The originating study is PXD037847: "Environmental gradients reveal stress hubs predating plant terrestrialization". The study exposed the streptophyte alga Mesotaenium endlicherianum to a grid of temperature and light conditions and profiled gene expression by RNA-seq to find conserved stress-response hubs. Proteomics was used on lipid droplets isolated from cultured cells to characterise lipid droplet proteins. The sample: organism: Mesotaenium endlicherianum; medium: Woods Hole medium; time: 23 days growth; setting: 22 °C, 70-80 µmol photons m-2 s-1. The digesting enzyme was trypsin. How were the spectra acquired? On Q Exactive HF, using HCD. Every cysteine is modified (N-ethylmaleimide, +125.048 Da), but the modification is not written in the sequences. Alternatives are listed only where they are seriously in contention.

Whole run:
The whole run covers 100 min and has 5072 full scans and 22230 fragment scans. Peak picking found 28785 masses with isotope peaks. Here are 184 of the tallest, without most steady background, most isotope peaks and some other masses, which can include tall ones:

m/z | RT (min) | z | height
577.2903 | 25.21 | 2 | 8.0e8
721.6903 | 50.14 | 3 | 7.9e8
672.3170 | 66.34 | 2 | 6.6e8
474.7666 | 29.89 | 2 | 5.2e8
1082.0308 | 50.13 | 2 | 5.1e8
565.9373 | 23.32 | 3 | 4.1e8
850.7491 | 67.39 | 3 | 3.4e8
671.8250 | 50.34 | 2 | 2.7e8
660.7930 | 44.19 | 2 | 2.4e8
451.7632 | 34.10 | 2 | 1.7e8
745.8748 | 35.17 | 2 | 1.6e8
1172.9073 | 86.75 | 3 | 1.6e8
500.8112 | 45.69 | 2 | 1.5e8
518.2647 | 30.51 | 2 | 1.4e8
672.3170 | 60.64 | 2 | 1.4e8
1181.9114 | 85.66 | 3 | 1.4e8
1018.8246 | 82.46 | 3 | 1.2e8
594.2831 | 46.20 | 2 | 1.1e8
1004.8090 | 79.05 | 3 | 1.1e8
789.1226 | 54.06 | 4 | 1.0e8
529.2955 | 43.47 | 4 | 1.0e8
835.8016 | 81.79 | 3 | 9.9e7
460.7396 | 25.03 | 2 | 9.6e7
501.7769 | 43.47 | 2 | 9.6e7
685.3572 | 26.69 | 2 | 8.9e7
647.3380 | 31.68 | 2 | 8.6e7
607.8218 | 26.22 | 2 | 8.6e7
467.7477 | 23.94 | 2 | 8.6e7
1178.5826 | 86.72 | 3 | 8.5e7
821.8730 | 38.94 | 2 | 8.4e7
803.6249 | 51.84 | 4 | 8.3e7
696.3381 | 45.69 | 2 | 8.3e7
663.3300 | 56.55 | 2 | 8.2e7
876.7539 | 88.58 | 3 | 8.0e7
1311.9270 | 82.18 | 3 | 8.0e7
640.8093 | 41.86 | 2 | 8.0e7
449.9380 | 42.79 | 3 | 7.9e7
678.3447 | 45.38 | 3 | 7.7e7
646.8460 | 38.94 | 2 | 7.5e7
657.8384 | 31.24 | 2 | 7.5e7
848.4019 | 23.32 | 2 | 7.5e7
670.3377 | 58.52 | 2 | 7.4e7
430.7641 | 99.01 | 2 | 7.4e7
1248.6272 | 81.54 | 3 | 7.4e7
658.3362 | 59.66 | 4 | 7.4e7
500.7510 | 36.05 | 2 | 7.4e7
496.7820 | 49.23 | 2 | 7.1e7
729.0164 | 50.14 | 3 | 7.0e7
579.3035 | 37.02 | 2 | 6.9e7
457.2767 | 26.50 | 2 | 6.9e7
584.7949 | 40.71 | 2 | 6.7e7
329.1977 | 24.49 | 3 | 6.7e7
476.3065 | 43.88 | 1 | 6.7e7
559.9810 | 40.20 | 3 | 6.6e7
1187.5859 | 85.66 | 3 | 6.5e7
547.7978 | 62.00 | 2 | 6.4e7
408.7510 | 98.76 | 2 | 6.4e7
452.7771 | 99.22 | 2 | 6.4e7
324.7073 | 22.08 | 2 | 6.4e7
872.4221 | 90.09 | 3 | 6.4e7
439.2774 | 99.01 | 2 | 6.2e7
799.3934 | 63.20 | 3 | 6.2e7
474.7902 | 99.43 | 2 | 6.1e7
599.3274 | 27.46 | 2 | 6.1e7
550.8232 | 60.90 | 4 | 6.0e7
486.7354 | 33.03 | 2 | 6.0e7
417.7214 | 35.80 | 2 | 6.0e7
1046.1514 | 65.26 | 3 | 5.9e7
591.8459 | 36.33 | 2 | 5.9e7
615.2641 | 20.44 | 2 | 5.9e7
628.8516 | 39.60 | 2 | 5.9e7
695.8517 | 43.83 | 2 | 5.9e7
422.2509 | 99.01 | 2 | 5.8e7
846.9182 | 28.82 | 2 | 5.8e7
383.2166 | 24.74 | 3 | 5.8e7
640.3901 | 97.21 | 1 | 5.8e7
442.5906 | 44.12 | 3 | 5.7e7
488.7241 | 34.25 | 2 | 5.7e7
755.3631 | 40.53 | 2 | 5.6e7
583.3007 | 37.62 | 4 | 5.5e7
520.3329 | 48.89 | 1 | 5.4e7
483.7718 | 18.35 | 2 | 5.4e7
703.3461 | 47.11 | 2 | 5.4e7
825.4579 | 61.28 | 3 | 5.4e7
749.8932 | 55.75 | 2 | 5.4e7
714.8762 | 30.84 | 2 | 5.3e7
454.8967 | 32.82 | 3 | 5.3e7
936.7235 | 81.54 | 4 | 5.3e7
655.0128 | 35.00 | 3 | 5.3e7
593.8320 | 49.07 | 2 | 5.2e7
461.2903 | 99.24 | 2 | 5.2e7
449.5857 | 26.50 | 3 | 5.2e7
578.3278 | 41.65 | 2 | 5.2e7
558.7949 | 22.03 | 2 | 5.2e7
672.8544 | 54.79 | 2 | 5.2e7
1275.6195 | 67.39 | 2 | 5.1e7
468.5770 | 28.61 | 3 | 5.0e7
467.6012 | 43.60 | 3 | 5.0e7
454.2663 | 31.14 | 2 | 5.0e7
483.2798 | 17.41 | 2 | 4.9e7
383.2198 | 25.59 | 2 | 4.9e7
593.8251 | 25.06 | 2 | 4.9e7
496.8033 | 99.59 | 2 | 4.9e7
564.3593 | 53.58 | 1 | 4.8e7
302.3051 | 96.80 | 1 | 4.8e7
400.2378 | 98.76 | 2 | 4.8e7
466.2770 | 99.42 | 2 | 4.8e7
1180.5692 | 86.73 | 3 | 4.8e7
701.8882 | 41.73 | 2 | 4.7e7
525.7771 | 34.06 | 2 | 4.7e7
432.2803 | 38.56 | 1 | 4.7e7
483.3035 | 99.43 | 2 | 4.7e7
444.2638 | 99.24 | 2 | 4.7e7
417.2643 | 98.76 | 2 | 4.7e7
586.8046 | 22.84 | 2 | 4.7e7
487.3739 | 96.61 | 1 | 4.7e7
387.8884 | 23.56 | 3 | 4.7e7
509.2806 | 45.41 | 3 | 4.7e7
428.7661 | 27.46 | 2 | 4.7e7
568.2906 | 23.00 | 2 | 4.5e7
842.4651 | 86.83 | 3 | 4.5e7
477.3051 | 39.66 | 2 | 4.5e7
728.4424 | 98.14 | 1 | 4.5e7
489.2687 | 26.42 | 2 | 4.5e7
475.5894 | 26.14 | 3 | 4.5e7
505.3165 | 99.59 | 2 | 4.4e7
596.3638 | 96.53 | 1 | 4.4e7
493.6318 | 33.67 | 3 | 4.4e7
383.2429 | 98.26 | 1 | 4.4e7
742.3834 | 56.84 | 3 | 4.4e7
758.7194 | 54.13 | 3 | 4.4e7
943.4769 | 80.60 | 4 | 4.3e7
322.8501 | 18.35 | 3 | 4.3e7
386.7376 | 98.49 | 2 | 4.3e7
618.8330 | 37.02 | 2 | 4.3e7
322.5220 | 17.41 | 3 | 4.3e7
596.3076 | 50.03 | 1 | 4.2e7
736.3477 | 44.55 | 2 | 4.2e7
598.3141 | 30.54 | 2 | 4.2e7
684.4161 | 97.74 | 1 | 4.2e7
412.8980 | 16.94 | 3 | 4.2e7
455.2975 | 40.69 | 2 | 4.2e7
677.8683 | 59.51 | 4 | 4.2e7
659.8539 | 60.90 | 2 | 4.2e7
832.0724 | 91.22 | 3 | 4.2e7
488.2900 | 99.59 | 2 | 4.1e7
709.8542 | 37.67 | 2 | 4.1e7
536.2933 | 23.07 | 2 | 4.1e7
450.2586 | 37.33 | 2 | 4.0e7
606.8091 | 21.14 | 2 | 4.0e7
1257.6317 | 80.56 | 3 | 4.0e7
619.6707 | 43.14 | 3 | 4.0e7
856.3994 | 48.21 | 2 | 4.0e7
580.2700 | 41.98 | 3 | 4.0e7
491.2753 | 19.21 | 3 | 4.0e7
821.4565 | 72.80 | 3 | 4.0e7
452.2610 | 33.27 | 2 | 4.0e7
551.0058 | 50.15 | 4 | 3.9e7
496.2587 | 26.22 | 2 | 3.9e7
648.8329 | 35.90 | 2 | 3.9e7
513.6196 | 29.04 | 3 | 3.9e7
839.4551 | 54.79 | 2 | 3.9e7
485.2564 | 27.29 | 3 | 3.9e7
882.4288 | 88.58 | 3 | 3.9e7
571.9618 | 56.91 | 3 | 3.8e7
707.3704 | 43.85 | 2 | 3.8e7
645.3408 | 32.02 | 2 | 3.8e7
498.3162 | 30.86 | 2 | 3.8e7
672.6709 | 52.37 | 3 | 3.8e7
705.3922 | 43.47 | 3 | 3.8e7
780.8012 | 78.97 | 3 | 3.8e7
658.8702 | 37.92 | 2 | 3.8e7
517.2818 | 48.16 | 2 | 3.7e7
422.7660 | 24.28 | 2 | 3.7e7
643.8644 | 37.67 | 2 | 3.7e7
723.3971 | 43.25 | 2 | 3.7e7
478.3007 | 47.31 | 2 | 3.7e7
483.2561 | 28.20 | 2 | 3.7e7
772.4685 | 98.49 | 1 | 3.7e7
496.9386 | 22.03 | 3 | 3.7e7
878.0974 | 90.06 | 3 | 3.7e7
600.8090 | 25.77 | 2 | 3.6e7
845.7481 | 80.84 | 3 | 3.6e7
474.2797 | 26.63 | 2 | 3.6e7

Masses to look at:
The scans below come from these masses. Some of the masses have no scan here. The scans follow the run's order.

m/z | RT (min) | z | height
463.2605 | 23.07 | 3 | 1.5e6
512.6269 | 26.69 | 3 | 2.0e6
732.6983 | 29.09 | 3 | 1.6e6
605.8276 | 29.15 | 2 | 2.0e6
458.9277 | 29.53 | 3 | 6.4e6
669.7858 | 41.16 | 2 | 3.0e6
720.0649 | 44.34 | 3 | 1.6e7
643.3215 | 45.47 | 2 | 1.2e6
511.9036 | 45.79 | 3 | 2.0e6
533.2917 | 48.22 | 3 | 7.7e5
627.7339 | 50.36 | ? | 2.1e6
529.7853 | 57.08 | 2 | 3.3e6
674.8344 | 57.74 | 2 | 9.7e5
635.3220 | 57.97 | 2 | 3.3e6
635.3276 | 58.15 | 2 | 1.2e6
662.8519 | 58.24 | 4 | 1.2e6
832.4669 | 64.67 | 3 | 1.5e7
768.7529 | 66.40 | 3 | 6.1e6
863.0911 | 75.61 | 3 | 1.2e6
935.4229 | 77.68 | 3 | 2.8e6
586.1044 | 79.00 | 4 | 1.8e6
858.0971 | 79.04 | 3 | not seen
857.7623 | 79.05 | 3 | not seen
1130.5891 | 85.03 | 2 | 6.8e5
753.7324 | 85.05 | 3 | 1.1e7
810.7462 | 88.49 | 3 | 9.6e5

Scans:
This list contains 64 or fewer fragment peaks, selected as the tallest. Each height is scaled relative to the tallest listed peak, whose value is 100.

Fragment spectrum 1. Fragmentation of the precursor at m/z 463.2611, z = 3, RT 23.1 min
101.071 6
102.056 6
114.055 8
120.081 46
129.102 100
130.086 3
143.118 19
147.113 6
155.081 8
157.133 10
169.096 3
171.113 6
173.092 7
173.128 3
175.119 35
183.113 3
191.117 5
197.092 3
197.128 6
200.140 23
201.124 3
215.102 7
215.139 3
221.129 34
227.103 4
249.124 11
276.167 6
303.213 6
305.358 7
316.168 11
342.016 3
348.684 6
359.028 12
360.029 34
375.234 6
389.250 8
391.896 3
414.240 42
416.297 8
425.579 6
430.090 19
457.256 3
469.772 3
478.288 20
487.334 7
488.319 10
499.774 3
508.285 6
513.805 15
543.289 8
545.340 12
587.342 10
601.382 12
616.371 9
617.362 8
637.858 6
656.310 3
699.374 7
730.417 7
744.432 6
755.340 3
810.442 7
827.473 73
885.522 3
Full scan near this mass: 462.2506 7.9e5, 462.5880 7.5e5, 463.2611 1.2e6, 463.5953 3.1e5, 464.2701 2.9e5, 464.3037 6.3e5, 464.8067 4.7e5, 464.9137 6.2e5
Peptide: [+42.0106]-ATFAKPENALKR
Estimated probability: 0.99
Ion assignments: 175.119 = y1, 303.213 = y2, 416.297 = y3, 487.334 = y4, 601.382 = y5, 730.417 = y6, 827.473 = y7, 414.240 = y7++, 478.288 = y8++, 513.805 = y9++, 587.342 = y10++, 391.896 = y10+++, 637.858 = y11++, 425.579 = y11+++, 114.055 = b1, 215.102 = b2, 543.289 = b10++, 200.140 = y3-NH3++, 810.442 = y7-NH3, 469.772 = y8-NH3++, 197.092 = b2-H2O, 457.256 = precursor-H2O+++, 221.129 = TF-CO internal, 227.103 = PE internal, 249.124 = TF internal, 102.056 = Imm-E, 120.081 = Imm-F

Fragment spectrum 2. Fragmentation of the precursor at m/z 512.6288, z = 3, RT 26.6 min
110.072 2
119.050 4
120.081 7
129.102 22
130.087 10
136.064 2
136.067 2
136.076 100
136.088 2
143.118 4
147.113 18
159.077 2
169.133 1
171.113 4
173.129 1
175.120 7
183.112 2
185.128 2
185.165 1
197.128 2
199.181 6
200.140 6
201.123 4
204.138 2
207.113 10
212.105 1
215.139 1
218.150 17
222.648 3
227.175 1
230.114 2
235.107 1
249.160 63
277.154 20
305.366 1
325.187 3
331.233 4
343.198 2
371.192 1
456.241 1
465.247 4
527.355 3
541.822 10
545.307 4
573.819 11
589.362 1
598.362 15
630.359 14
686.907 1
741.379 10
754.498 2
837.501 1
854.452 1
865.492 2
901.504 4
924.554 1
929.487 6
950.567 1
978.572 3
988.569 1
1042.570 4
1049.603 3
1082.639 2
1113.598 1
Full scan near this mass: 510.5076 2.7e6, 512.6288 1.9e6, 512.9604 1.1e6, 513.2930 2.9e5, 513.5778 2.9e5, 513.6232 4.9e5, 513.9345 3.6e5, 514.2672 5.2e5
Peptide: YLLGTSM[+15.9949]ARPVIAK
Estimated probability: 0.99
Ion assignments: 147.113 = y1, 218.150 = y2, 331.233 = y3, 527.355 = y5, 754.498 = y7, 988.569 = y9, 545.307 = y10++, 573.819 = y11++, 630.359 = y12++, 686.907 = y13++, 277.154 = b2, 129.102 = y1-H2O, 130.087 = y1-NH3, 200.140 = y2-H2O, 201.123 = y2-NH3, 1082.639 = y11-CH4SO, 541.822 = y11-CH4SO++, 598.362 = y12-CH4SO++, 1042.570 = b10-CH4SO, 249.160 = a2, 143.118 = LG-CO internal, 159.077 = GT internal, 169.133 = PV-CO internal, 171.113 = LG internal, 185.128 = IA internal, 197.128 = PV internal, 199.181 = LL-CO internal, 227.175 = LL internal, 136.076 = Imm-Y

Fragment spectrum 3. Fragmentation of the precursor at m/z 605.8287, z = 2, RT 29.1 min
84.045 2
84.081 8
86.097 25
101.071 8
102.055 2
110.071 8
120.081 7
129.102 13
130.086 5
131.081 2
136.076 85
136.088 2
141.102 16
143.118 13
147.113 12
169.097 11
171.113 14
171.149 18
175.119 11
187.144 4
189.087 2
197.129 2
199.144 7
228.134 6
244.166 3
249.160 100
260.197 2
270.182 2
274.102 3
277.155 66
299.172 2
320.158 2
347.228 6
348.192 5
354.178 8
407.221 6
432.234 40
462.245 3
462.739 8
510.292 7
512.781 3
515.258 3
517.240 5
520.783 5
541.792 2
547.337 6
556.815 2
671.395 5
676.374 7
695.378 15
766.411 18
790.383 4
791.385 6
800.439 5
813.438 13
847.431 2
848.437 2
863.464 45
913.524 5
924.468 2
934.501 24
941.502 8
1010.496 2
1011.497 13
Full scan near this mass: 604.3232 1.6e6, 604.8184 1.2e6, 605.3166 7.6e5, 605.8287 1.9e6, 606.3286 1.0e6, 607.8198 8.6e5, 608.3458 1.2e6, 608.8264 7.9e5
Peptide: YIAPAGQYSLK
Estimated probability: 0.99
Ion assignments: 147.113 = y1, 260.197 = y2, 347.228 = y3, 510.292 = y4, 695.378 = y6, 766.411 = y7, 863.464 = y8, 432.234 = y8++, 934.501 = y9, 277.155 = b2, 348.192 = b3, 129.102 = y1-H2O, 130.086 = y1-NH3, 249.160 = a2, 141.102 = AP-CO internal, 169.097 = AP internal, 354.178 = PAGQ internal, 517.240 = PAGQY internal, 84.045 = Imm-Q-NH3, 84.081 = Imm-K-NH3, 86.097 = Imm-L/I, 101.071 = Imm-Q, 136.076 = Imm-Y

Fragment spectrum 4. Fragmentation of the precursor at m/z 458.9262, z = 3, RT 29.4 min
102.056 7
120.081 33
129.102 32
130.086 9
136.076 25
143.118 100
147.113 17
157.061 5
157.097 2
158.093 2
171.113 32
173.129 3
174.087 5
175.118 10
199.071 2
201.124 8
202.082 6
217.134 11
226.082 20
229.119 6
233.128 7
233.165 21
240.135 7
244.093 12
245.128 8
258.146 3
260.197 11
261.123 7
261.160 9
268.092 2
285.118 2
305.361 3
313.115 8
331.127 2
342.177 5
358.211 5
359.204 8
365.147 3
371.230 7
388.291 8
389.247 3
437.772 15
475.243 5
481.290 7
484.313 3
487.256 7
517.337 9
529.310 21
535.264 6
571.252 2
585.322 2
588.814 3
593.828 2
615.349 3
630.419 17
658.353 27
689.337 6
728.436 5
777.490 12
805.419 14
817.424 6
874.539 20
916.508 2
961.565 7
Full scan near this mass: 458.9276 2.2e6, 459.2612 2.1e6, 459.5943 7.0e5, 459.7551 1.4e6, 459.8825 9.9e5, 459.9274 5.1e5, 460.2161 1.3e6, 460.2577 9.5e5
Peptide: AVENSPFLEKLK
Estimated probability: 0.99
Ion assignments: 147.113 = y1, 260.197 = y2, 388.291 = y3, 517.337 = y4, 630.419 = y5, 777.490 = y6, 389.247 = y6++, 874.539 = y7, 437.772 = y7++, 961.565 = y8, 481.290 = y8++, 171.113 = b2, 129.102 = y1-H2O, 130.086 = y1-NH3, 529.310 = y9-H2O++, 593.828 = y10-H2O++, 143.118 = a2, 174.087 = NS-CO internal, 201.124 = VE-CO internal, 202.082 = NS internal, 217.134 = PF-CO internal, 226.082 = EN-H2O internal, 229.119 = VE internal, 233.165 = FL-CO internal, 240.135 = EK-H2O internal, 244.093 = EN internal, 245.128 = PF internal, 258.146 = EK internal, 261.160 = FL internal, 313.115 = ENS-H2O internal, 331.127 = ENS internal, 358.211 = PFL internal, 371.230 = LEK internal, 484.313 = LEKL internal, 487.256 = PFLE internal, 615.349 = PFLEK internal, 728.436 = PFLEKL internal, 102.056 = Imm-E, 120.081 = Imm-F

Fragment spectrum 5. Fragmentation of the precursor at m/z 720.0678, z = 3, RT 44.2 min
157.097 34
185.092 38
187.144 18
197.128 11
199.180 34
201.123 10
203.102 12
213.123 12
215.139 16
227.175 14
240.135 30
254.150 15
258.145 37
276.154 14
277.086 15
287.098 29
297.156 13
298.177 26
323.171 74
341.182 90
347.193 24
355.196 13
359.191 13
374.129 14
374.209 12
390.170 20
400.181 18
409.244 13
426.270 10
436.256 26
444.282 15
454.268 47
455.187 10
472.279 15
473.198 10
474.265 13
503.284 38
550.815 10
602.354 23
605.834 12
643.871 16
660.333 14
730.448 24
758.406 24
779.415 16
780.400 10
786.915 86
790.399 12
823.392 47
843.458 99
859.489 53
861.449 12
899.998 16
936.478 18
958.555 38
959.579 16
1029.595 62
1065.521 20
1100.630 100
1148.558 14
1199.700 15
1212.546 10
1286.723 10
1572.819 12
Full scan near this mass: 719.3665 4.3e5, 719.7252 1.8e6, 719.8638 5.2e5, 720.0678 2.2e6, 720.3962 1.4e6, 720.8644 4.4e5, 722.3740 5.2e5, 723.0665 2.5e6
Peptide: GVTTIIGGGDSVAAVEKVGLADK at M+1
Estimated probability: 0.99
Ion assignments: 503.284 = y5, 602.354 = y6, 730.448 = y7, 859.489 = y8, 958.555 = y9, 1029.595 = y10, 1100.630 = y11, 550.815 = y11++, 1199.700 = y12, 1286.723 = y13, 643.871 = y13++, 758.406 = y16++, 1572.819 = y17, 786.915 = y17++, 843.458 = y18++, 899.998 = y19++, 157.097 = b2, 258.145 = b3, 359.191 = b4, 472.279 = b5, 240.135 = b3-H2O, 341.182 = b4-H2O, 454.268 = b5-H2O, 444.282 = a5, 185.092 = TT-H2O internal, 187.144 = TI-CO internal, 197.128 = TI-H2O internal, 199.180 = II-CO internal, 201.123 = VT internal, 203.102 = TT internal, 215.139 = TI internal, 227.175 = II internal, 287.098 = GGGD internal

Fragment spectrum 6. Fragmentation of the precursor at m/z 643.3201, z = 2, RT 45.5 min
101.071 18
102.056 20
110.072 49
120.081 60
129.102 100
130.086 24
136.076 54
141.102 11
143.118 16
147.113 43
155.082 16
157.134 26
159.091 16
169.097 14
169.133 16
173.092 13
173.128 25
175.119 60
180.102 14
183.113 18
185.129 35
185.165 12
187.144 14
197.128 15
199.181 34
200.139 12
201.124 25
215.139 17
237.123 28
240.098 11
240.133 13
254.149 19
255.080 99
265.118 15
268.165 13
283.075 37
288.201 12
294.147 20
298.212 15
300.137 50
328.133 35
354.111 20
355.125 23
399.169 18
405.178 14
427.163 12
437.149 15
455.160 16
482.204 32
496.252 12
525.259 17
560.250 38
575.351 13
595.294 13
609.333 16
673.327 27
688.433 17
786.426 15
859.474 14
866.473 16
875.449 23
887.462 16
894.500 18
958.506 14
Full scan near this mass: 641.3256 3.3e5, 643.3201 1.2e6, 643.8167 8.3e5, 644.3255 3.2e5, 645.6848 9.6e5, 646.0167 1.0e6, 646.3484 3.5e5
Peptide: CVATLLHEM[+15.9949]K
Estimated probability: 0.99
Ion assignments: 147.113 = y1, 294.147 = y2, 560.250 = y4, 673.327 = y5, 786.426 = y6, 887.462 = y7, 958.506 = y8, 328.133 = b2, 399.169 = b3, 129.102 = y1-H2O, 130.086 = y1-NH3, 405.178 = y3-H2O, 496.252 = y4-CH4SO, 609.333 = y5-CH4SO, 894.500 = y8-CH4SO, 482.204 = b4-H2O, 595.294 = b5-H2O, 300.137 = a2, 102.056 = Imm-E, 110.072 = Imm-H

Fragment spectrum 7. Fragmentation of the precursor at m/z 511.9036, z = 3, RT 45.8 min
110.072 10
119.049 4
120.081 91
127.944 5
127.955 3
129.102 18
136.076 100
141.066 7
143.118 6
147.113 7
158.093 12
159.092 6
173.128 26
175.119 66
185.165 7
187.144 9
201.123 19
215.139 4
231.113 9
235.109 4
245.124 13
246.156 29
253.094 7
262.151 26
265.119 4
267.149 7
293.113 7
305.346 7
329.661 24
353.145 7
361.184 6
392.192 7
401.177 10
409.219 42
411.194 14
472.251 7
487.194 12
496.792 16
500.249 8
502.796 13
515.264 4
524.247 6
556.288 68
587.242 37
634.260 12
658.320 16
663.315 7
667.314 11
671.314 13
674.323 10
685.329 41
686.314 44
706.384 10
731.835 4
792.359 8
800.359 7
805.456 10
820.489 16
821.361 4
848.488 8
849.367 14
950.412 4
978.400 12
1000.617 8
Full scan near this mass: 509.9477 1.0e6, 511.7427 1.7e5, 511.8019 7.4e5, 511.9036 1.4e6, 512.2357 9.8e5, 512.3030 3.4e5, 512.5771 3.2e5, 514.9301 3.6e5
Peptide: ADERDVYEFFSR
Estimated probability: 0.99
Ion assignments: 175.119 = y1, 262.151 = y2, 409.219 = y3, 556.288 = y4, 685.329 = y5, 674.323 = y10++, 731.835 = y11++, 587.242 = b5, 686.314 = b6, 849.367 = b7, 158.093 = y1-NH3, 245.124 = y2-NH3, 392.192 = y3-NH3, 667.314 = y5-H2O, 658.320 = a6, 235.109 = FS internal, 265.119 = YE-CO internal, 293.113 = YE internal, 401.177 = DER internal, 500.249 = ERDV internal, 120.081 = Imm-F, 136.076 = Imm-Y

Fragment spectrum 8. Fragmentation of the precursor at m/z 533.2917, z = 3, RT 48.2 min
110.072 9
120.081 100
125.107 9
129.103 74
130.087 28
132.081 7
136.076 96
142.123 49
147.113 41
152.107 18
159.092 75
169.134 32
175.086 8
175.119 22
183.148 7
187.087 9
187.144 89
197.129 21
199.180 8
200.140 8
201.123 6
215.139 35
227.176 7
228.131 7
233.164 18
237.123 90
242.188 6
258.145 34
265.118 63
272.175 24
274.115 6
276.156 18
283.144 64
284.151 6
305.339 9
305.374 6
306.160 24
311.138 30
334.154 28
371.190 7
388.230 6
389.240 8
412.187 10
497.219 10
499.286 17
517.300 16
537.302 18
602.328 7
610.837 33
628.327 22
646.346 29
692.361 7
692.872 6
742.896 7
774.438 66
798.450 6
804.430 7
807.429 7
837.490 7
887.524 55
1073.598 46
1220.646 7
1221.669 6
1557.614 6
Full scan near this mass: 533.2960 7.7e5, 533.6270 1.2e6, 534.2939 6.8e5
Peptide: ITYFWIKEQIEK
Estimated probability: 0.50
Other possibilities: ITYFWIKEQLEK (prob. 0.50)
Ion assignments, assuming the first: 147.113 = y1, 276.156 = y2, 389.240 = y3, 517.300 = y4, 646.346 = y5, 774.438 = y6, 887.524 = y7, 1073.598 = y8, 537.302 = y8++, 610.837 = y9++, 692.361 = y10++, 742.896 = y11++, 215.139 = b2, 129.103 = y1-H2O, 130.087 = y1-NH3, 258.145 = y2-H2O, 499.286 = y4-H2O, 628.327 = y5-H2O, 602.328 = y9-NH3++, 197.129 = b2-H2O, 187.144 = a2, 237.123 = TY-CO internal, 242.188 = IK internal, 265.118 = TY internal, 283.144 = YF-CO internal, 306.160 = FW-CO internal, 311.138 = YF internal, 334.154 = FW internal, 371.190 = EQI internal, 412.187 = TYF internal, 497.219 = YFW internal, 120.081 = Imm-F, 136.076 = Imm-Y, 159.092 = Imm-W

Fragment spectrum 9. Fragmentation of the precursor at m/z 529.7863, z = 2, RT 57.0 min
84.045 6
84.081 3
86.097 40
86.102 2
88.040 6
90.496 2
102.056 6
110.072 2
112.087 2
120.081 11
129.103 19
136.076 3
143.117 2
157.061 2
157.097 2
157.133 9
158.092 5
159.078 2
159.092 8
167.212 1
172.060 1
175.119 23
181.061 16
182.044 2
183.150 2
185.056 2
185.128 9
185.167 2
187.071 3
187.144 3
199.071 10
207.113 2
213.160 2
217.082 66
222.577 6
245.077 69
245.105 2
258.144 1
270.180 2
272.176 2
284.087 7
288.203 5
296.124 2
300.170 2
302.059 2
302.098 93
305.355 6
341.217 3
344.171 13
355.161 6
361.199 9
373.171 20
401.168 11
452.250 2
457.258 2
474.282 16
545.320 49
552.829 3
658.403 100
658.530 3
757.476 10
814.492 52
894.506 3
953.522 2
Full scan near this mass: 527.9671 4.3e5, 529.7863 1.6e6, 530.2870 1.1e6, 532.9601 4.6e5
Peptide: DEGVIALWR
Estimated probability: 0.99
Ion assignments: 175.119 = y1, 361.199 = y2, 474.282 = y3, 545.320 = y4, 658.403 = y5, 757.476 = y6, 814.492 = y7, 245.077 = b2, 302.098 = b3, 401.168 = b4, 158.092 = y1-NH3, 344.171 = y2-NH3, 457.258 = y3-NH3, 284.087 = b3-H2O, 88.040 = a1, 217.082 = a2, 373.171 = a4, 129.103 = GV-CO internal, 157.097 = GV internal, 157.133 = IA-CO internal, 159.078 = EG-CO internal, 185.128 = IA internal, 185.167 = VI-CO internal, 187.071 = EG internal, 213.160 = VI internal, 270.180 = GVI internal, 272.176 = LW-CO internal, 300.170 = LW internal, 341.217 = GVIA internal, 84.045 = Imm-E-H2O, 86.097 = Imm-L/I, 102.056 = Imm-E, 112.087 = Imm-R-NH3, 159.092 = Imm-W

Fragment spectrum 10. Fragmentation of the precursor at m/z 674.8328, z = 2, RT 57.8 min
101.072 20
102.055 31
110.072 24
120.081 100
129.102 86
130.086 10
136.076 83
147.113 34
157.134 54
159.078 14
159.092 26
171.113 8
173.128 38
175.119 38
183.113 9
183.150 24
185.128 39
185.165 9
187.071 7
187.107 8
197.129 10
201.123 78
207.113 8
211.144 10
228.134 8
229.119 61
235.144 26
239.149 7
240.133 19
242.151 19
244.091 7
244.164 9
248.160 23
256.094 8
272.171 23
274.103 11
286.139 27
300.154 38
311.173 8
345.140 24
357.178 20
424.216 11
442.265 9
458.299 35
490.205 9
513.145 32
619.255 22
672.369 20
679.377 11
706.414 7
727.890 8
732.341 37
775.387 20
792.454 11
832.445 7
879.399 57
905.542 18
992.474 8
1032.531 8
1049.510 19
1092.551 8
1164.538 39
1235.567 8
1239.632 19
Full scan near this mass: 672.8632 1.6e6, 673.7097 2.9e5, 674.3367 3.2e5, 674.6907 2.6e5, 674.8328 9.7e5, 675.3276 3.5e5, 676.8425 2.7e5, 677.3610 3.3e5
Peptide: LADGLFLESCR
Estimated probability: 0.99
Ion assignments: 175.119 = y1, 490.205 = y3, 619.255 = y4, 732.341 = y5, 879.399 = y6, 992.474 = y7, 1049.510 = y8, 1164.538 = y9, 1235.567 = y10, 185.128 = b2, 300.154 = b3, 357.178 = b4, 157.134 = a2, 244.091 = ADG internal, 286.139 = DGL internal, 102.055 = Imm-E, 120.081 = Imm-F

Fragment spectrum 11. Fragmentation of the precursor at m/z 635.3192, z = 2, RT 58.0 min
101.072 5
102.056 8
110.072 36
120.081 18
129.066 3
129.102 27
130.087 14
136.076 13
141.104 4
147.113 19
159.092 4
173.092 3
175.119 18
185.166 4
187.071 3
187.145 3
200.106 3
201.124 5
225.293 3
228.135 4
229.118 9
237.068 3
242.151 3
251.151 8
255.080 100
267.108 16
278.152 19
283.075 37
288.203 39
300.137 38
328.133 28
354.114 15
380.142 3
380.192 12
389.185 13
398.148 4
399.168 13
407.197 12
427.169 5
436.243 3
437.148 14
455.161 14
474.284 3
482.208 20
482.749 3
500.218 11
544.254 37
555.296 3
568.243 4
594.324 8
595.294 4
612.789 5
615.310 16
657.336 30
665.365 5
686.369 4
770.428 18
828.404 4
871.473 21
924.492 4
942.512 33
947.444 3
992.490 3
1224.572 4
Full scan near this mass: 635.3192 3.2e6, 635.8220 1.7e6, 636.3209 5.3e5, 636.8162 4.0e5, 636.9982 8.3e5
Relative to scan 6, the neutral mass is about 16.00 Da lighter. Recurring here: that scan's b2, b3 and y1. Moved by the same mass: that scan's y2 to 278.152, y4 to 544.254, y5 to 657.336, y6 to 770.428, y7 to 871.473.
Peptide: CVATLLHEMK
Estimated probability: 0.99
Ion assignments: 147.113 = y1, 278.152 = y2, 407.197 = y3, 544.254 = y4, 657.336 = y5, 770.428 = y6, 871.473 = y7, 436.243 = y7++, 942.512 = y8, 328.133 = b2, 399.168 = b3, 500.218 = b4, 992.490 = b8, 129.102 = y1-H2O, 130.087 = y1-NH3, 389.185 = y3-H2O, 924.492 = y8-H2O, 482.208 = b4-H2O, 595.294 = b5-H2O, 300.137 = a2, 173.092 = AT internal, 251.151 = LH internal, 267.108 = HE internal, 380.142 = HEM-H2O internal, 380.192 = LHE internal, 398.148 = HEM internal, 102.056 = Imm-E, 110.072 = Imm-H

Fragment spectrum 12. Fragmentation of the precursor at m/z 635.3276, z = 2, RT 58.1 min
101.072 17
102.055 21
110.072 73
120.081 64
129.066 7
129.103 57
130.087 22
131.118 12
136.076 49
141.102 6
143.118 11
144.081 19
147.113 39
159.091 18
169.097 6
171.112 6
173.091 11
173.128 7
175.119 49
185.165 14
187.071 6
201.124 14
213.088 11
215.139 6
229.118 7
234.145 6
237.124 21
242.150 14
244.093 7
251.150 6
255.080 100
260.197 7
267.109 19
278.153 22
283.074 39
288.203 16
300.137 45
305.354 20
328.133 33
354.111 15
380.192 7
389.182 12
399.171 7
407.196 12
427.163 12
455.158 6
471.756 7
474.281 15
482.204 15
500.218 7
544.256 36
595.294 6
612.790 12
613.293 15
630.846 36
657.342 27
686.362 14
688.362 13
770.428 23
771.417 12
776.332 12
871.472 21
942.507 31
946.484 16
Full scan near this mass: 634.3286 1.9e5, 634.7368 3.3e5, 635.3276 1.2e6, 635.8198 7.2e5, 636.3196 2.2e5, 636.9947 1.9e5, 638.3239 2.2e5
The same precursor as scan 11 and at about the same time. The peaks in common include that scan's y1, y2, y3, y4, y5, y6, y7 and y8.
Peptide: CVATLLHEMK
Estimated probability: 0.90
Ion assignments: 147.113 = y1, 278.153 = y2, 407.196 = y3, 544.256 = y4, 657.342 = y5, 770.428 = y6, 871.472 = y7, 942.507 = y8, 471.756 = y8++, 328.133 = b2, 399.171 = b3, 500.218 = b4, 129.103 = y1-H2O, 130.087 = y1-NH3, 389.182 = y3-H2O, 482.204 = b4-H2O, 595.294 = b5-H2O, 300.137 = a2, 380.192 = LHE internal, 102.055 = Imm-E, 110.072 = Imm-H

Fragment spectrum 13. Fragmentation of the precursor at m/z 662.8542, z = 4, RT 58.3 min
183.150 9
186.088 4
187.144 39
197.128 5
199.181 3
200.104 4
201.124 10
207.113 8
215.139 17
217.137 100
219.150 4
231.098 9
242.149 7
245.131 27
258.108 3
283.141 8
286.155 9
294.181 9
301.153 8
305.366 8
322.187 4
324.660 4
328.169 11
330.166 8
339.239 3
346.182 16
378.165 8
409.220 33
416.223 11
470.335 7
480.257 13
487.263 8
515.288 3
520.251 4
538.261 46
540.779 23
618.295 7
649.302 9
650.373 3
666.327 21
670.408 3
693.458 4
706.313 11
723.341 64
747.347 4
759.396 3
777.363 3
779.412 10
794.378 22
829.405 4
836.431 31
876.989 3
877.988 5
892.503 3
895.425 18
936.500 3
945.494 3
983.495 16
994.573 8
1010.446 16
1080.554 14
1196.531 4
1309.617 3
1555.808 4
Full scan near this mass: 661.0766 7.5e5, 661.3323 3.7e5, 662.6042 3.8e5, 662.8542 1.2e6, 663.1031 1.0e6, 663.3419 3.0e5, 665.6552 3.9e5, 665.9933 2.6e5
Peptide: MVTVDGRPIKLQIWDTAGQESFR at M+1
Estimated probability: 0.95
Ion assignments: 322.187 = y2, 409.220 = y3, 538.261 = y4, 723.341 = y6, 794.378 = y7, 895.425 = y8, 1010.446 = y9, 1196.531 = y10, 1309.617 = y11, 520.251 = y4-H2O, 324.660 = y5-H2O++, 706.313 = y6-NH3, 339.239 = PIK internal

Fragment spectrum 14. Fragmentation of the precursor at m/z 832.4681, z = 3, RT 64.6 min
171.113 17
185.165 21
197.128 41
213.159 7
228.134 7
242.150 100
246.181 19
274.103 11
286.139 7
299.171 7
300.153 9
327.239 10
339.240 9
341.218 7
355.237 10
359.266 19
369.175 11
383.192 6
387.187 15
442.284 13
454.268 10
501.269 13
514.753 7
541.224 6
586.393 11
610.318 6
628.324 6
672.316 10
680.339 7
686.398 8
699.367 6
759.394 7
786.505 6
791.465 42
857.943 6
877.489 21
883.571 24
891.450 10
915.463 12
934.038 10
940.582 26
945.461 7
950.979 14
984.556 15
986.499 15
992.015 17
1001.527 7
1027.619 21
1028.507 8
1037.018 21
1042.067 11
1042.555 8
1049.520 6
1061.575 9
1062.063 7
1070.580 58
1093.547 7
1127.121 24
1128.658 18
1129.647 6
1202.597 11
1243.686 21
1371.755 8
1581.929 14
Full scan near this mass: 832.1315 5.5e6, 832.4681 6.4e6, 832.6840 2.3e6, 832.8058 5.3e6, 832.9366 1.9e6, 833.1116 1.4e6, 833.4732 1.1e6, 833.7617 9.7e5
Peptide: AAVIGDTIGDPLKDTSGPSLNILVK at M+1
Estimated probability: 0.99
Ion assignments: 246.181 = y2, 359.266 = y3, 586.393 = y5, 786.505 = y7, 883.571 = y8, 442.284 = y8++, 940.582 = y9, 1027.619 = y10, 1128.658 = y11, 1243.686 = y12, 686.398 = y13++, 1581.929 = y15, 791.465 = y15++, 877.489 = y17++, 934.038 = y18++, 984.556 = y19++, 1042.067 = y20++, 1070.580 = y21++, 1127.121 = y22++, 242.150 = b3, 355.237 = b4, 628.324 = b7, 1061.575 = y21-H2O++, 1062.063 = y21-NH3++, 610.318 = b7-H2O, 327.239 = a4, 171.113 = AV internal, 185.165 = VI-CO internal, 213.159 = VI internal, 228.134 = LN internal, 274.103 = GDT internal, 286.139 = IGD internal, 339.240 = PLK internal, 341.218 = LNI internal, 383.192 = IGDP internal, 387.187 = IGDT internal, 454.268 = DPLK internal

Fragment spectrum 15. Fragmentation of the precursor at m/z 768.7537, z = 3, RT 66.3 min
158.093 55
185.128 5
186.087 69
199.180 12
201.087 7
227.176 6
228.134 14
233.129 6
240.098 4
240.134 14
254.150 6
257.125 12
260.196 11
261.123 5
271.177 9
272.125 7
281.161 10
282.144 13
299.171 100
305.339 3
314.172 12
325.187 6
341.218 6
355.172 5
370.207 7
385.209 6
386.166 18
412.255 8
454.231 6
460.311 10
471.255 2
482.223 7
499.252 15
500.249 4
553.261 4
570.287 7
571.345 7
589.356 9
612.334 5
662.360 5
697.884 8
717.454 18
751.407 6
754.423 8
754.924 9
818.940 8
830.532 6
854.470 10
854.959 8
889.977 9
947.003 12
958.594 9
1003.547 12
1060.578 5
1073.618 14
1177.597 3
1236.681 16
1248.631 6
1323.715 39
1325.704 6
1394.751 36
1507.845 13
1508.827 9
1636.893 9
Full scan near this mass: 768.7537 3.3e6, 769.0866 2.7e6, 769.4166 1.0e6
Peptide: NAIINAAELASYDQVKETILK
Estimated probability: 0.99
Ion assignments: 260.196 = y2, 830.532 = y7, 958.594 = y8, 1073.618 = y9, 1236.681 = y10, 1323.715 = y11, 662.360 = y11++, 1394.751 = y12, 697.884 = y12++, 1507.845 = y13, 754.423 = y13++, 1636.893 = y14, 818.940 = y14++, 854.470 = y15++, 889.977 = y16++, 947.003 = y17++, 1003.547 = y18++, 186.087 = b2, 299.171 = b3, 412.255 = b4, 281.161 = b3-H2O, 282.144 = b3-NH3, 158.093 = a2, 271.177 = a3, 185.128 = AI internal, 199.180 = II-CO internal, 201.087 = AE internal, 227.176 = II internal, 228.134 = IN internal, 257.125 = NAA internal, 272.125 = AAE internal, 314.172 = AEL internal, 341.218 = IIN internal, 370.207 = INAA internal, 385.209 = AAEL internal, 386.166 = NAAE internal, 471.255 = DQVK internal, 754.924 = y13++ isotope

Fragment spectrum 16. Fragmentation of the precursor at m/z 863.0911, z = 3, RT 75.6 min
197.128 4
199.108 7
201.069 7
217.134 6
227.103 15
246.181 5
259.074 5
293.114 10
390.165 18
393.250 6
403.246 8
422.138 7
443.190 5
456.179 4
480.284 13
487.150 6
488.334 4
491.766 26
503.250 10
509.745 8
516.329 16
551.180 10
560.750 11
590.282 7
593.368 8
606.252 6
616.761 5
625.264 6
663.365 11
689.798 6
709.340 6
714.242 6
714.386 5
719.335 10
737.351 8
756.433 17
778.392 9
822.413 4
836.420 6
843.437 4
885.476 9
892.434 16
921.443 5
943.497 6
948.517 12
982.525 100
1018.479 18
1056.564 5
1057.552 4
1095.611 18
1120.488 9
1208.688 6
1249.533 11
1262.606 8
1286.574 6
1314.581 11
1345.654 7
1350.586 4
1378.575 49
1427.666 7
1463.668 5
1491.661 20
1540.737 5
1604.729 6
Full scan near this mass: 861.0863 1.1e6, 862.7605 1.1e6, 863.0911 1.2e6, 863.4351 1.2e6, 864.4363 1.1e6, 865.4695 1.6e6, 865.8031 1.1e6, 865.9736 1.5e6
Peptide: RVFIM[+15.9949]DNCEELIPEYLSFVK at M+1
Estimated probability: 0.99
Ion assignments: 246.181 = y2, 393.250 = y3, 197.128 = y3++, 480.284 = y4, 593.368 = y5, 756.433 = y6, 885.476 = y7, 982.525 = y8, 491.766 = y8++, 1095.611 = y9, 1208.688 = y10, 403.246 = b3, 516.329 = b4, 663.365 = b5, 778.392 = b6, 892.434 = b7, 1120.488 = b8, 560.750 = b8++, 1249.533 = b9, 1378.575 = b10, 689.798 = b10++, 1491.661 = b11, 616.761 = b9-NH3++, 1314.581 = b10-CH4SO, 1427.666 = b11-CH4SO, 1540.737 = b12-CH4SO, 488.334 = a4, 1350.586 = a10, 1463.668 = a11, 199.108 = PE-CO internal, 227.103 = PE internal, 293.114 = EY internal, 390.165 = PEY internal, 487.150 = CEE internal, 503.250 = IPEY internal, 590.282 = PEYLS internal, 737.351 = PEYLSF internal

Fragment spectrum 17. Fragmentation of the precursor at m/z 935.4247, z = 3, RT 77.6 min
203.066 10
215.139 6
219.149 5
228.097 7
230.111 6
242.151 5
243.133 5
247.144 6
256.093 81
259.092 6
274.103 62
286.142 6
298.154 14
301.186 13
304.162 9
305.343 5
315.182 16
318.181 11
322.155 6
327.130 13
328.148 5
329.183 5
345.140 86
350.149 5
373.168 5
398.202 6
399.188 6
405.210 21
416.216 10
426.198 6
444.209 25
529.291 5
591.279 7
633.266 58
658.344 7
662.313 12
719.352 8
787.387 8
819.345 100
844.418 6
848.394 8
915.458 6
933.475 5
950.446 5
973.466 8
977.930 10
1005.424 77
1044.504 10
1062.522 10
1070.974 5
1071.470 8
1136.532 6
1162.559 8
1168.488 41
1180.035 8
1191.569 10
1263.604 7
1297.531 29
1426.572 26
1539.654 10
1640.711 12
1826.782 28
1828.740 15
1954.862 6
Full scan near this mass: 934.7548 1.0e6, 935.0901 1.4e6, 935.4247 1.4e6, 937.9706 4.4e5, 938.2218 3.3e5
Peptide: DSAAVFAWKGETLQ[+0.9840]EYWWCTER at M+2
Estimated probability: 0.90
Ion assignments: 304.162 = y2, 405.210 = y3, 633.266 = y4, 819.345 = y5, 1005.424 = y6, 1168.488 = y7, 1297.531 = y8, 1426.572 = y9, 1539.654 = y10, 1640.711 = y11, 1826.782 = y13, 1954.862 = y14, 977.930 = y14++, 1070.974 = y15++, 1180.035 = y17++, 203.066 = b2, 274.103 = b3, 345.140 = b4, 444.209 = b5, 591.279 = b6, 662.313 = b7, 848.394 = b8, 1162.559 = b11, 1263.604 = b12, 256.093 = b3-H2O, 327.130 = b4-H2O, 426.198 = b5-H2O, 416.216 = a5, 215.139 = TL internal, 219.149 = VF-CO internal, 242.151 = AAV internal, 243.133 = LQ[+0.9840] internal, 247.144 = VF internal, 259.092 = Q[+0.9840]E internal, 315.182 = WK internal, 318.181 = AVF internal, 322.155 = YW-CO internal, 329.183 = SAAV internal, 350.149 = YW internal, 373.168 = WW internal, 1071.470 = y15++ isotope

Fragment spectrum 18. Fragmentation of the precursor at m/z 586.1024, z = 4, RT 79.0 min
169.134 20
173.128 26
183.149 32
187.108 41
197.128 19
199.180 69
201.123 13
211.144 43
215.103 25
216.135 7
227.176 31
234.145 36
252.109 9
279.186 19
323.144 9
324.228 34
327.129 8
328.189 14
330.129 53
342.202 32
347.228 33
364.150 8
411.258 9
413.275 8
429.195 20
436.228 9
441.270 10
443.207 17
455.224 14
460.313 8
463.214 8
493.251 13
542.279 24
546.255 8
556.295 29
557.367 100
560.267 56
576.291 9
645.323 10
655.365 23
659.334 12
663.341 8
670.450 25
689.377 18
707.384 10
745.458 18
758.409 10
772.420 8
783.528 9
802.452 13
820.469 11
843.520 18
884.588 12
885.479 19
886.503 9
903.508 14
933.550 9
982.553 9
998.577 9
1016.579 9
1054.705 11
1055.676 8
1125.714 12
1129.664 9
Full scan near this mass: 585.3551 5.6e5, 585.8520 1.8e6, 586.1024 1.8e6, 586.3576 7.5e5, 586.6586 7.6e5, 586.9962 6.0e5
Peptide: LIDVDVPVIGGHAGITILPLLSK at M+1
Estimated probability: 0.99
Ion assignments: 234.145 = y2, 347.228 = y3, 460.313 = y4, 557.367 = y5, 279.186 = y5++, 670.450 = y6, 783.528 = y7, 884.588 = y8, 1125.714 = y11, 745.458 = y15++, 843.520 = y17++, 227.176 = b2, 342.202 = b3, 441.270 = b4, 556.295 = b5, 655.365 = b6, 216.135 = y2-H2O, 199.180 = a2, 413.275 = a4, 169.134 = VP-CO internal, 173.128 = LS-CO internal, 183.149 = LP-CO internal, 187.108 = DV-CO internal, 197.128 = VP internal, 201.123 = LS internal, 211.144 = LP internal, 215.103 = DV internal, 252.109 = GGH internal, 323.144 = GGHA internal, 324.228 = ILP internal, 328.189 = IDV internal, 330.129 = DVD internal, 411.258 = PLLS internal, 429.195 = DVDV internal

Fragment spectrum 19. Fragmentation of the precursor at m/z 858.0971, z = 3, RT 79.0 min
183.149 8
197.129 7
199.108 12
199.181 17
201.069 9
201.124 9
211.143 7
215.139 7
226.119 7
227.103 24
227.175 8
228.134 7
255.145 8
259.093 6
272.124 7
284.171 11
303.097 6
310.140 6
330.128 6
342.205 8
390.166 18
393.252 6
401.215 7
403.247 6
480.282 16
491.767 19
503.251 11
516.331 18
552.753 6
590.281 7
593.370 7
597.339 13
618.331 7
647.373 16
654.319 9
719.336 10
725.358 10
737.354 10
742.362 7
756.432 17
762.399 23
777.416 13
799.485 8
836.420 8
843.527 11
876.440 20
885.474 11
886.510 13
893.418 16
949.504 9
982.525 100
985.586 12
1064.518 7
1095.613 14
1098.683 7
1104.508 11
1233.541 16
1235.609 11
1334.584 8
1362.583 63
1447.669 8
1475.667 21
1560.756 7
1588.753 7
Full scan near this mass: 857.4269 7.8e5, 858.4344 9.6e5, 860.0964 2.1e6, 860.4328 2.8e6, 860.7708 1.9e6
Peptide: RVFIMDNCEELIPEYLSFVK at M+2
Estimated probability: 0.99
Ion assignments: 393.252 = y3, 197.129 = y3++, 480.282 = y4, 593.370 = y5, 756.432 = y6, 885.474 = y7, 982.525 = y8, 491.767 = y8++, 1095.613 = y9, 403.247 = b3, 516.331 = b4, 647.373 = b5, 762.399 = b6, 876.440 = b7, 1104.508 = b8, 552.753 = b8++, 1233.541 = b9, 1362.583 = b10, 1475.667 = b11, 1588.753 = b12, 1334.584 = a10, 1447.669 = a11, 1560.756 = a12, 183.149 = IP-CO internal, 199.108 = PE-CO internal, 199.181 = LI-CO internal, 201.124 = LS internal, 211.143 = IP internal, 227.103 = PE internal, 227.175 = LI internal, 259.093 = EE internal, 390.166 = PEY internal, 503.251 = IPEY internal, 590.281 = PEYLS internal, 737.354 = PEYLSF internal

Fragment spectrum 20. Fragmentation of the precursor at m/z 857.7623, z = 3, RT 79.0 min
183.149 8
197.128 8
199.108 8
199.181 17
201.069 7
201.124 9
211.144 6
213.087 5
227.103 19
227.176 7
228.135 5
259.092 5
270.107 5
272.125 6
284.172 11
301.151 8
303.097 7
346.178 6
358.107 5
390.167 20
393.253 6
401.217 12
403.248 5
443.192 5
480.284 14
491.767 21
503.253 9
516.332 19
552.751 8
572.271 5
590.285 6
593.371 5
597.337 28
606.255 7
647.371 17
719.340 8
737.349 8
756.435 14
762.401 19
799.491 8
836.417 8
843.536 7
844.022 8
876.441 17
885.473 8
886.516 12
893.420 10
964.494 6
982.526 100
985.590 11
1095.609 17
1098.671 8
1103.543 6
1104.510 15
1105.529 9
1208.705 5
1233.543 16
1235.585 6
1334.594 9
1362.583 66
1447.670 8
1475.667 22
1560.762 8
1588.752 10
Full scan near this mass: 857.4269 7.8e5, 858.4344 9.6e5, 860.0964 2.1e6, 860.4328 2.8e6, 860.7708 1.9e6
Peptide: RVFIMDNCEELIPEYLSFVK at M+1
Estimated probability: 0.99
Ion assignments: 393.253 = y3, 197.128 = y3++, 480.284 = y4, 593.371 = y5, 756.435 = y6, 885.473 = y7, 982.526 = y8, 491.767 = y8++, 1095.609 = y9, 1208.705 = y10, 403.248 = b3, 516.332 = b4, 647.371 = b5, 762.401 = b6, 876.441 = b7, 1104.510 = b8, 552.751 = b8++, 1233.543 = b9, 1362.583 = b10, 1475.667 = b11, 1588.752 = b12, 1334.594 = a10, 1447.670 = a11, 1560.762 = a12, 183.149 = IP-CO internal, 199.108 = PE-CO internal, 199.181 = LI-CO internal, 201.124 = LS internal, 211.144 = IP internal, 227.103 = PE internal, 227.176 = LI internal, 259.092 = EE internal, 358.107 = CE internal, 390.167 = PEY internal, 503.253 = IPEY internal, 590.285 = PEYLS internal, 737.349 = PEYLSF internal

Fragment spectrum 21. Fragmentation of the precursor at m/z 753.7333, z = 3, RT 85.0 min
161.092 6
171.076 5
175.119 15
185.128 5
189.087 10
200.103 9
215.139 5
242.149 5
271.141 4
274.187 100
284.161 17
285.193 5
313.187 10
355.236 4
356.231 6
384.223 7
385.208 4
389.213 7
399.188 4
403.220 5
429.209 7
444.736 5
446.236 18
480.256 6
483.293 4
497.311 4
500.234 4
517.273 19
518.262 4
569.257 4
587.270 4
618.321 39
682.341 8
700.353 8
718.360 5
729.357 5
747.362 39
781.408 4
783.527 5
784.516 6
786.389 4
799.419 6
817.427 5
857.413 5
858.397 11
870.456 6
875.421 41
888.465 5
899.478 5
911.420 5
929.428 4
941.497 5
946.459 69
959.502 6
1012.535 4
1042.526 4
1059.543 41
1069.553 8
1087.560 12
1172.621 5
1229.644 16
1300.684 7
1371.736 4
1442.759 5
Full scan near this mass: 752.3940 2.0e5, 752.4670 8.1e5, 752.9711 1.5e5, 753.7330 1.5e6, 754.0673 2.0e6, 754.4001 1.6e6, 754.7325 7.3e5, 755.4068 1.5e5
Peptide: STLTDSLVAAAGIIAQETAGDVR
Estimated probability: 0.99
Ion assignments: 175.119 = y1, 274.187 = y2, 389.213 = y3, 446.236 = y4, 517.273 = y5, 618.321 = y6, 747.362 = y7, 875.421 = y8, 946.459 = y9, 1059.543 = y10, 1172.621 = y11, 1229.644 = y12, 1300.684 = y13, 1442.759 = y15, 189.087 = b2, 403.220 = b4, 718.360 = b7, 817.427 = b8, 888.465 = b9, 959.502 = b10, 1087.560 = b12, 429.209 = y4-NH3, 729.357 = y7-H2O, 857.413 = y8-H2O, 858.397 = y8-NH3, 929.428 = y9-NH3, 171.076 = b2-H2O, 284.161 = b3-H2O, 385.208 = b4-H2O, 500.234 = b5-H2O, 587.270 = b6-H2O, 700.353 = b7-H2O, 799.419 = b8-H2O, 870.456 = b9-H2O, 941.497 = b10-H2O, 1012.535 = b11-H2O, 1069.553 = b12-H2O, 161.092 = a2, 185.128 = IA internal, 200.103 = AQ internal, 215.139 = TL internal, 242.149 = VAA internal, 271.141 = AAAG internal, 313.187 = IAQ internal, 355.236 = LVAA internal

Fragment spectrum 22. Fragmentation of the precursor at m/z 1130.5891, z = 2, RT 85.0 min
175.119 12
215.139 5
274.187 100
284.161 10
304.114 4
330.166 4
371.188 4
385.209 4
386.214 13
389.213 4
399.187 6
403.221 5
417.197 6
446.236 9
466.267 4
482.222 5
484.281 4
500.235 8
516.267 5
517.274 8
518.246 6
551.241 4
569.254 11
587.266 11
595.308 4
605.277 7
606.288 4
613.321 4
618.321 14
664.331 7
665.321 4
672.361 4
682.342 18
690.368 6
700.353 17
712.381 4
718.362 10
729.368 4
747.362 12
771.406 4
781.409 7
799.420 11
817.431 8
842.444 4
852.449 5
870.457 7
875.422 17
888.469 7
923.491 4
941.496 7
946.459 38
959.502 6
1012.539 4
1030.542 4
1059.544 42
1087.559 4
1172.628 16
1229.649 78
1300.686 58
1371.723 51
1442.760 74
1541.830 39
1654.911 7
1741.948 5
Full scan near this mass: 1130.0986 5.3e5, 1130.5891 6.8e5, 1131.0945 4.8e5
Peptide: STLTDSLVAAAGIIAQETAGDVR at M+1
Estimated probability: 0.99
Ion assignments: 175.119 = y1, 274.187 = y2, 389.213 = y3, 446.236 = y4, 517.274 = y5, 618.321 = y6, 747.362 = y7, 875.422 = y8, 946.459 = y9, 1059.544 = y10, 1172.628 = y11, 1229.649 = y12, 1300.686 = y13, 1371.723 = y14, 1442.760 = y15, 1541.830 = y16, 1654.911 = y17, 1741.948 = y18, 403.221 = b4, 518.246 = b5, 605.277 = b6, 718.362 = b7, 817.431 = b8, 888.469 = b9, 959.502 = b10, 1030.542 = b11, 1087.559 = b12, 284.161 = b3-H2O, 385.209 = b4-H2O, 500.235 = b5-H2O, 587.266 = b6-H2O, 700.353 = b7-H2O, 799.420 = b8-H2O, 870.457 = b9-H2O, 941.496 = b10-H2O, 1012.539 = b11-H2O, 690.368 = a7, 215.139 = TL internal, 304.114 = TDS internal, 330.166 = LTD internal, 417.197 = LTDS internal

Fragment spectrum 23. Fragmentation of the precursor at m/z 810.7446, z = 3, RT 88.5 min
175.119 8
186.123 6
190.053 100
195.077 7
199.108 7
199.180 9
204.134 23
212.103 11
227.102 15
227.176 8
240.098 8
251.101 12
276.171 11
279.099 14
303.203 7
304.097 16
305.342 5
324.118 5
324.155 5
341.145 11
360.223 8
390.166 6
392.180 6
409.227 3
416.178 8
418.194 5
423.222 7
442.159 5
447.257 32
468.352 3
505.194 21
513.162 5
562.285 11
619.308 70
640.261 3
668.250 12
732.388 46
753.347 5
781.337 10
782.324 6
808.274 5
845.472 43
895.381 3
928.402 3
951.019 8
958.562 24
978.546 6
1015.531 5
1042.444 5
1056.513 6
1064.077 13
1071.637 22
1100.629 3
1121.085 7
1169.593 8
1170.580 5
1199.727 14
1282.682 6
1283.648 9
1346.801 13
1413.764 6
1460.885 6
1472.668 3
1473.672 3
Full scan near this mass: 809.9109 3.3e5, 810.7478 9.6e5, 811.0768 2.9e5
Peptide: [+42.0106]-M[+15.9949]NPEYDYLFKLLLIGDSGVGK
Estimated probability: 0.99
Ion assignments: 204.134 = y2, 303.203 = y3, 360.223 = y4, 447.257 = y5, 562.285 = y6, 619.308 = y7, 732.388 = y8, 845.472 = y9, 958.562 = y10, 1071.637 = y11, 1199.727 = y12, 1346.801 = y13, 951.019 = y17++, 1015.531 = y18++, 1064.077 = y19++, 1121.085 = y20++, 190.053 = b1, 304.097 = b2, 808.274 = b6, 1472.668 = b11, 186.123 = y2-H2O, 240.098 = b2-CH4SO, 513.162 = b4-NH3, 199.108 = PE-CO internal, 199.180 = LL-CO internal, 212.103 = NP internal, 227.102 = PE internal, 227.176 = LL internal, 251.101 = YD-CO internal, 276.171 = FK internal, 279.099 = YD internal, 341.145 = NPE internal, 390.166 = PEY internal, 392.180 = DYL internal, 442.159 = YDY internal, 468.352 = KLLL internal, 505.194 = PEYD internal, 781.337 = PEYDYL internal, 1473.672 = b11 isotope

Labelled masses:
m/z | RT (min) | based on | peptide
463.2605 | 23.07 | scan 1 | [+42.0106]-ATFAKPENALKR
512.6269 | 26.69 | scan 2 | YLLGTSM[+15.9949]ARPVIAK
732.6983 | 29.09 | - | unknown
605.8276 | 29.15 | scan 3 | YIAPAGQYSLK
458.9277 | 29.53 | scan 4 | AVENSPFLEKLK
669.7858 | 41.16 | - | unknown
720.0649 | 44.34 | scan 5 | GVTTIIGGGDSVAAVEKVGLADK at M+1
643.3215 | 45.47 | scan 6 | CVATLLHEM[+15.9949]K
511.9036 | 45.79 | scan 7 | ADERDVYEFFSR
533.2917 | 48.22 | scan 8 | ITYFWIKEQIEK (I or L uncertain)
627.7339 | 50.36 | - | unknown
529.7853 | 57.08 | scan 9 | DEGVIALWR
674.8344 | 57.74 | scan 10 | LADGLFLESCR
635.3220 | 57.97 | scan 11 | CVATLLHEMK
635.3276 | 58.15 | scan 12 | CVATLLHEMK
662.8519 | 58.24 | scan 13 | MVTVDGRPIKLQIWDTAGQESFR at M+1
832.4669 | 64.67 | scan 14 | AAVIGDTIGDPLKDTSGPSLNILVK at M+1
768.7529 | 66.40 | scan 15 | NAIINAAELASYDQVKETILK
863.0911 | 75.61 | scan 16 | RVFIM[+15.9949]DNCEELIPEYLSFVK at M+1
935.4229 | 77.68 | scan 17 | DSAAVFAWKGETLQ[+0.9840]EYWWCTER at M+2
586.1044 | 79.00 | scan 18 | LIDVDVPVIGGHAGITILPLLSK at M+1
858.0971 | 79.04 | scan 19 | RVFIMDNCEELIPEYLSFVK at M+2
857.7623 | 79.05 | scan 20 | RVFIMDNCEELIPEYLSFVK at M+1
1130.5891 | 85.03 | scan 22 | STLTDSLVAAAGIIAQETAGDVR at M+1
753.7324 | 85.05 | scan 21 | STLTDSLVAAAGIIAQETAGDVR
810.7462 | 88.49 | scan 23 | [+42.0106]-M[+15.9949]NPEYDYLFKLLLIGDSGVGK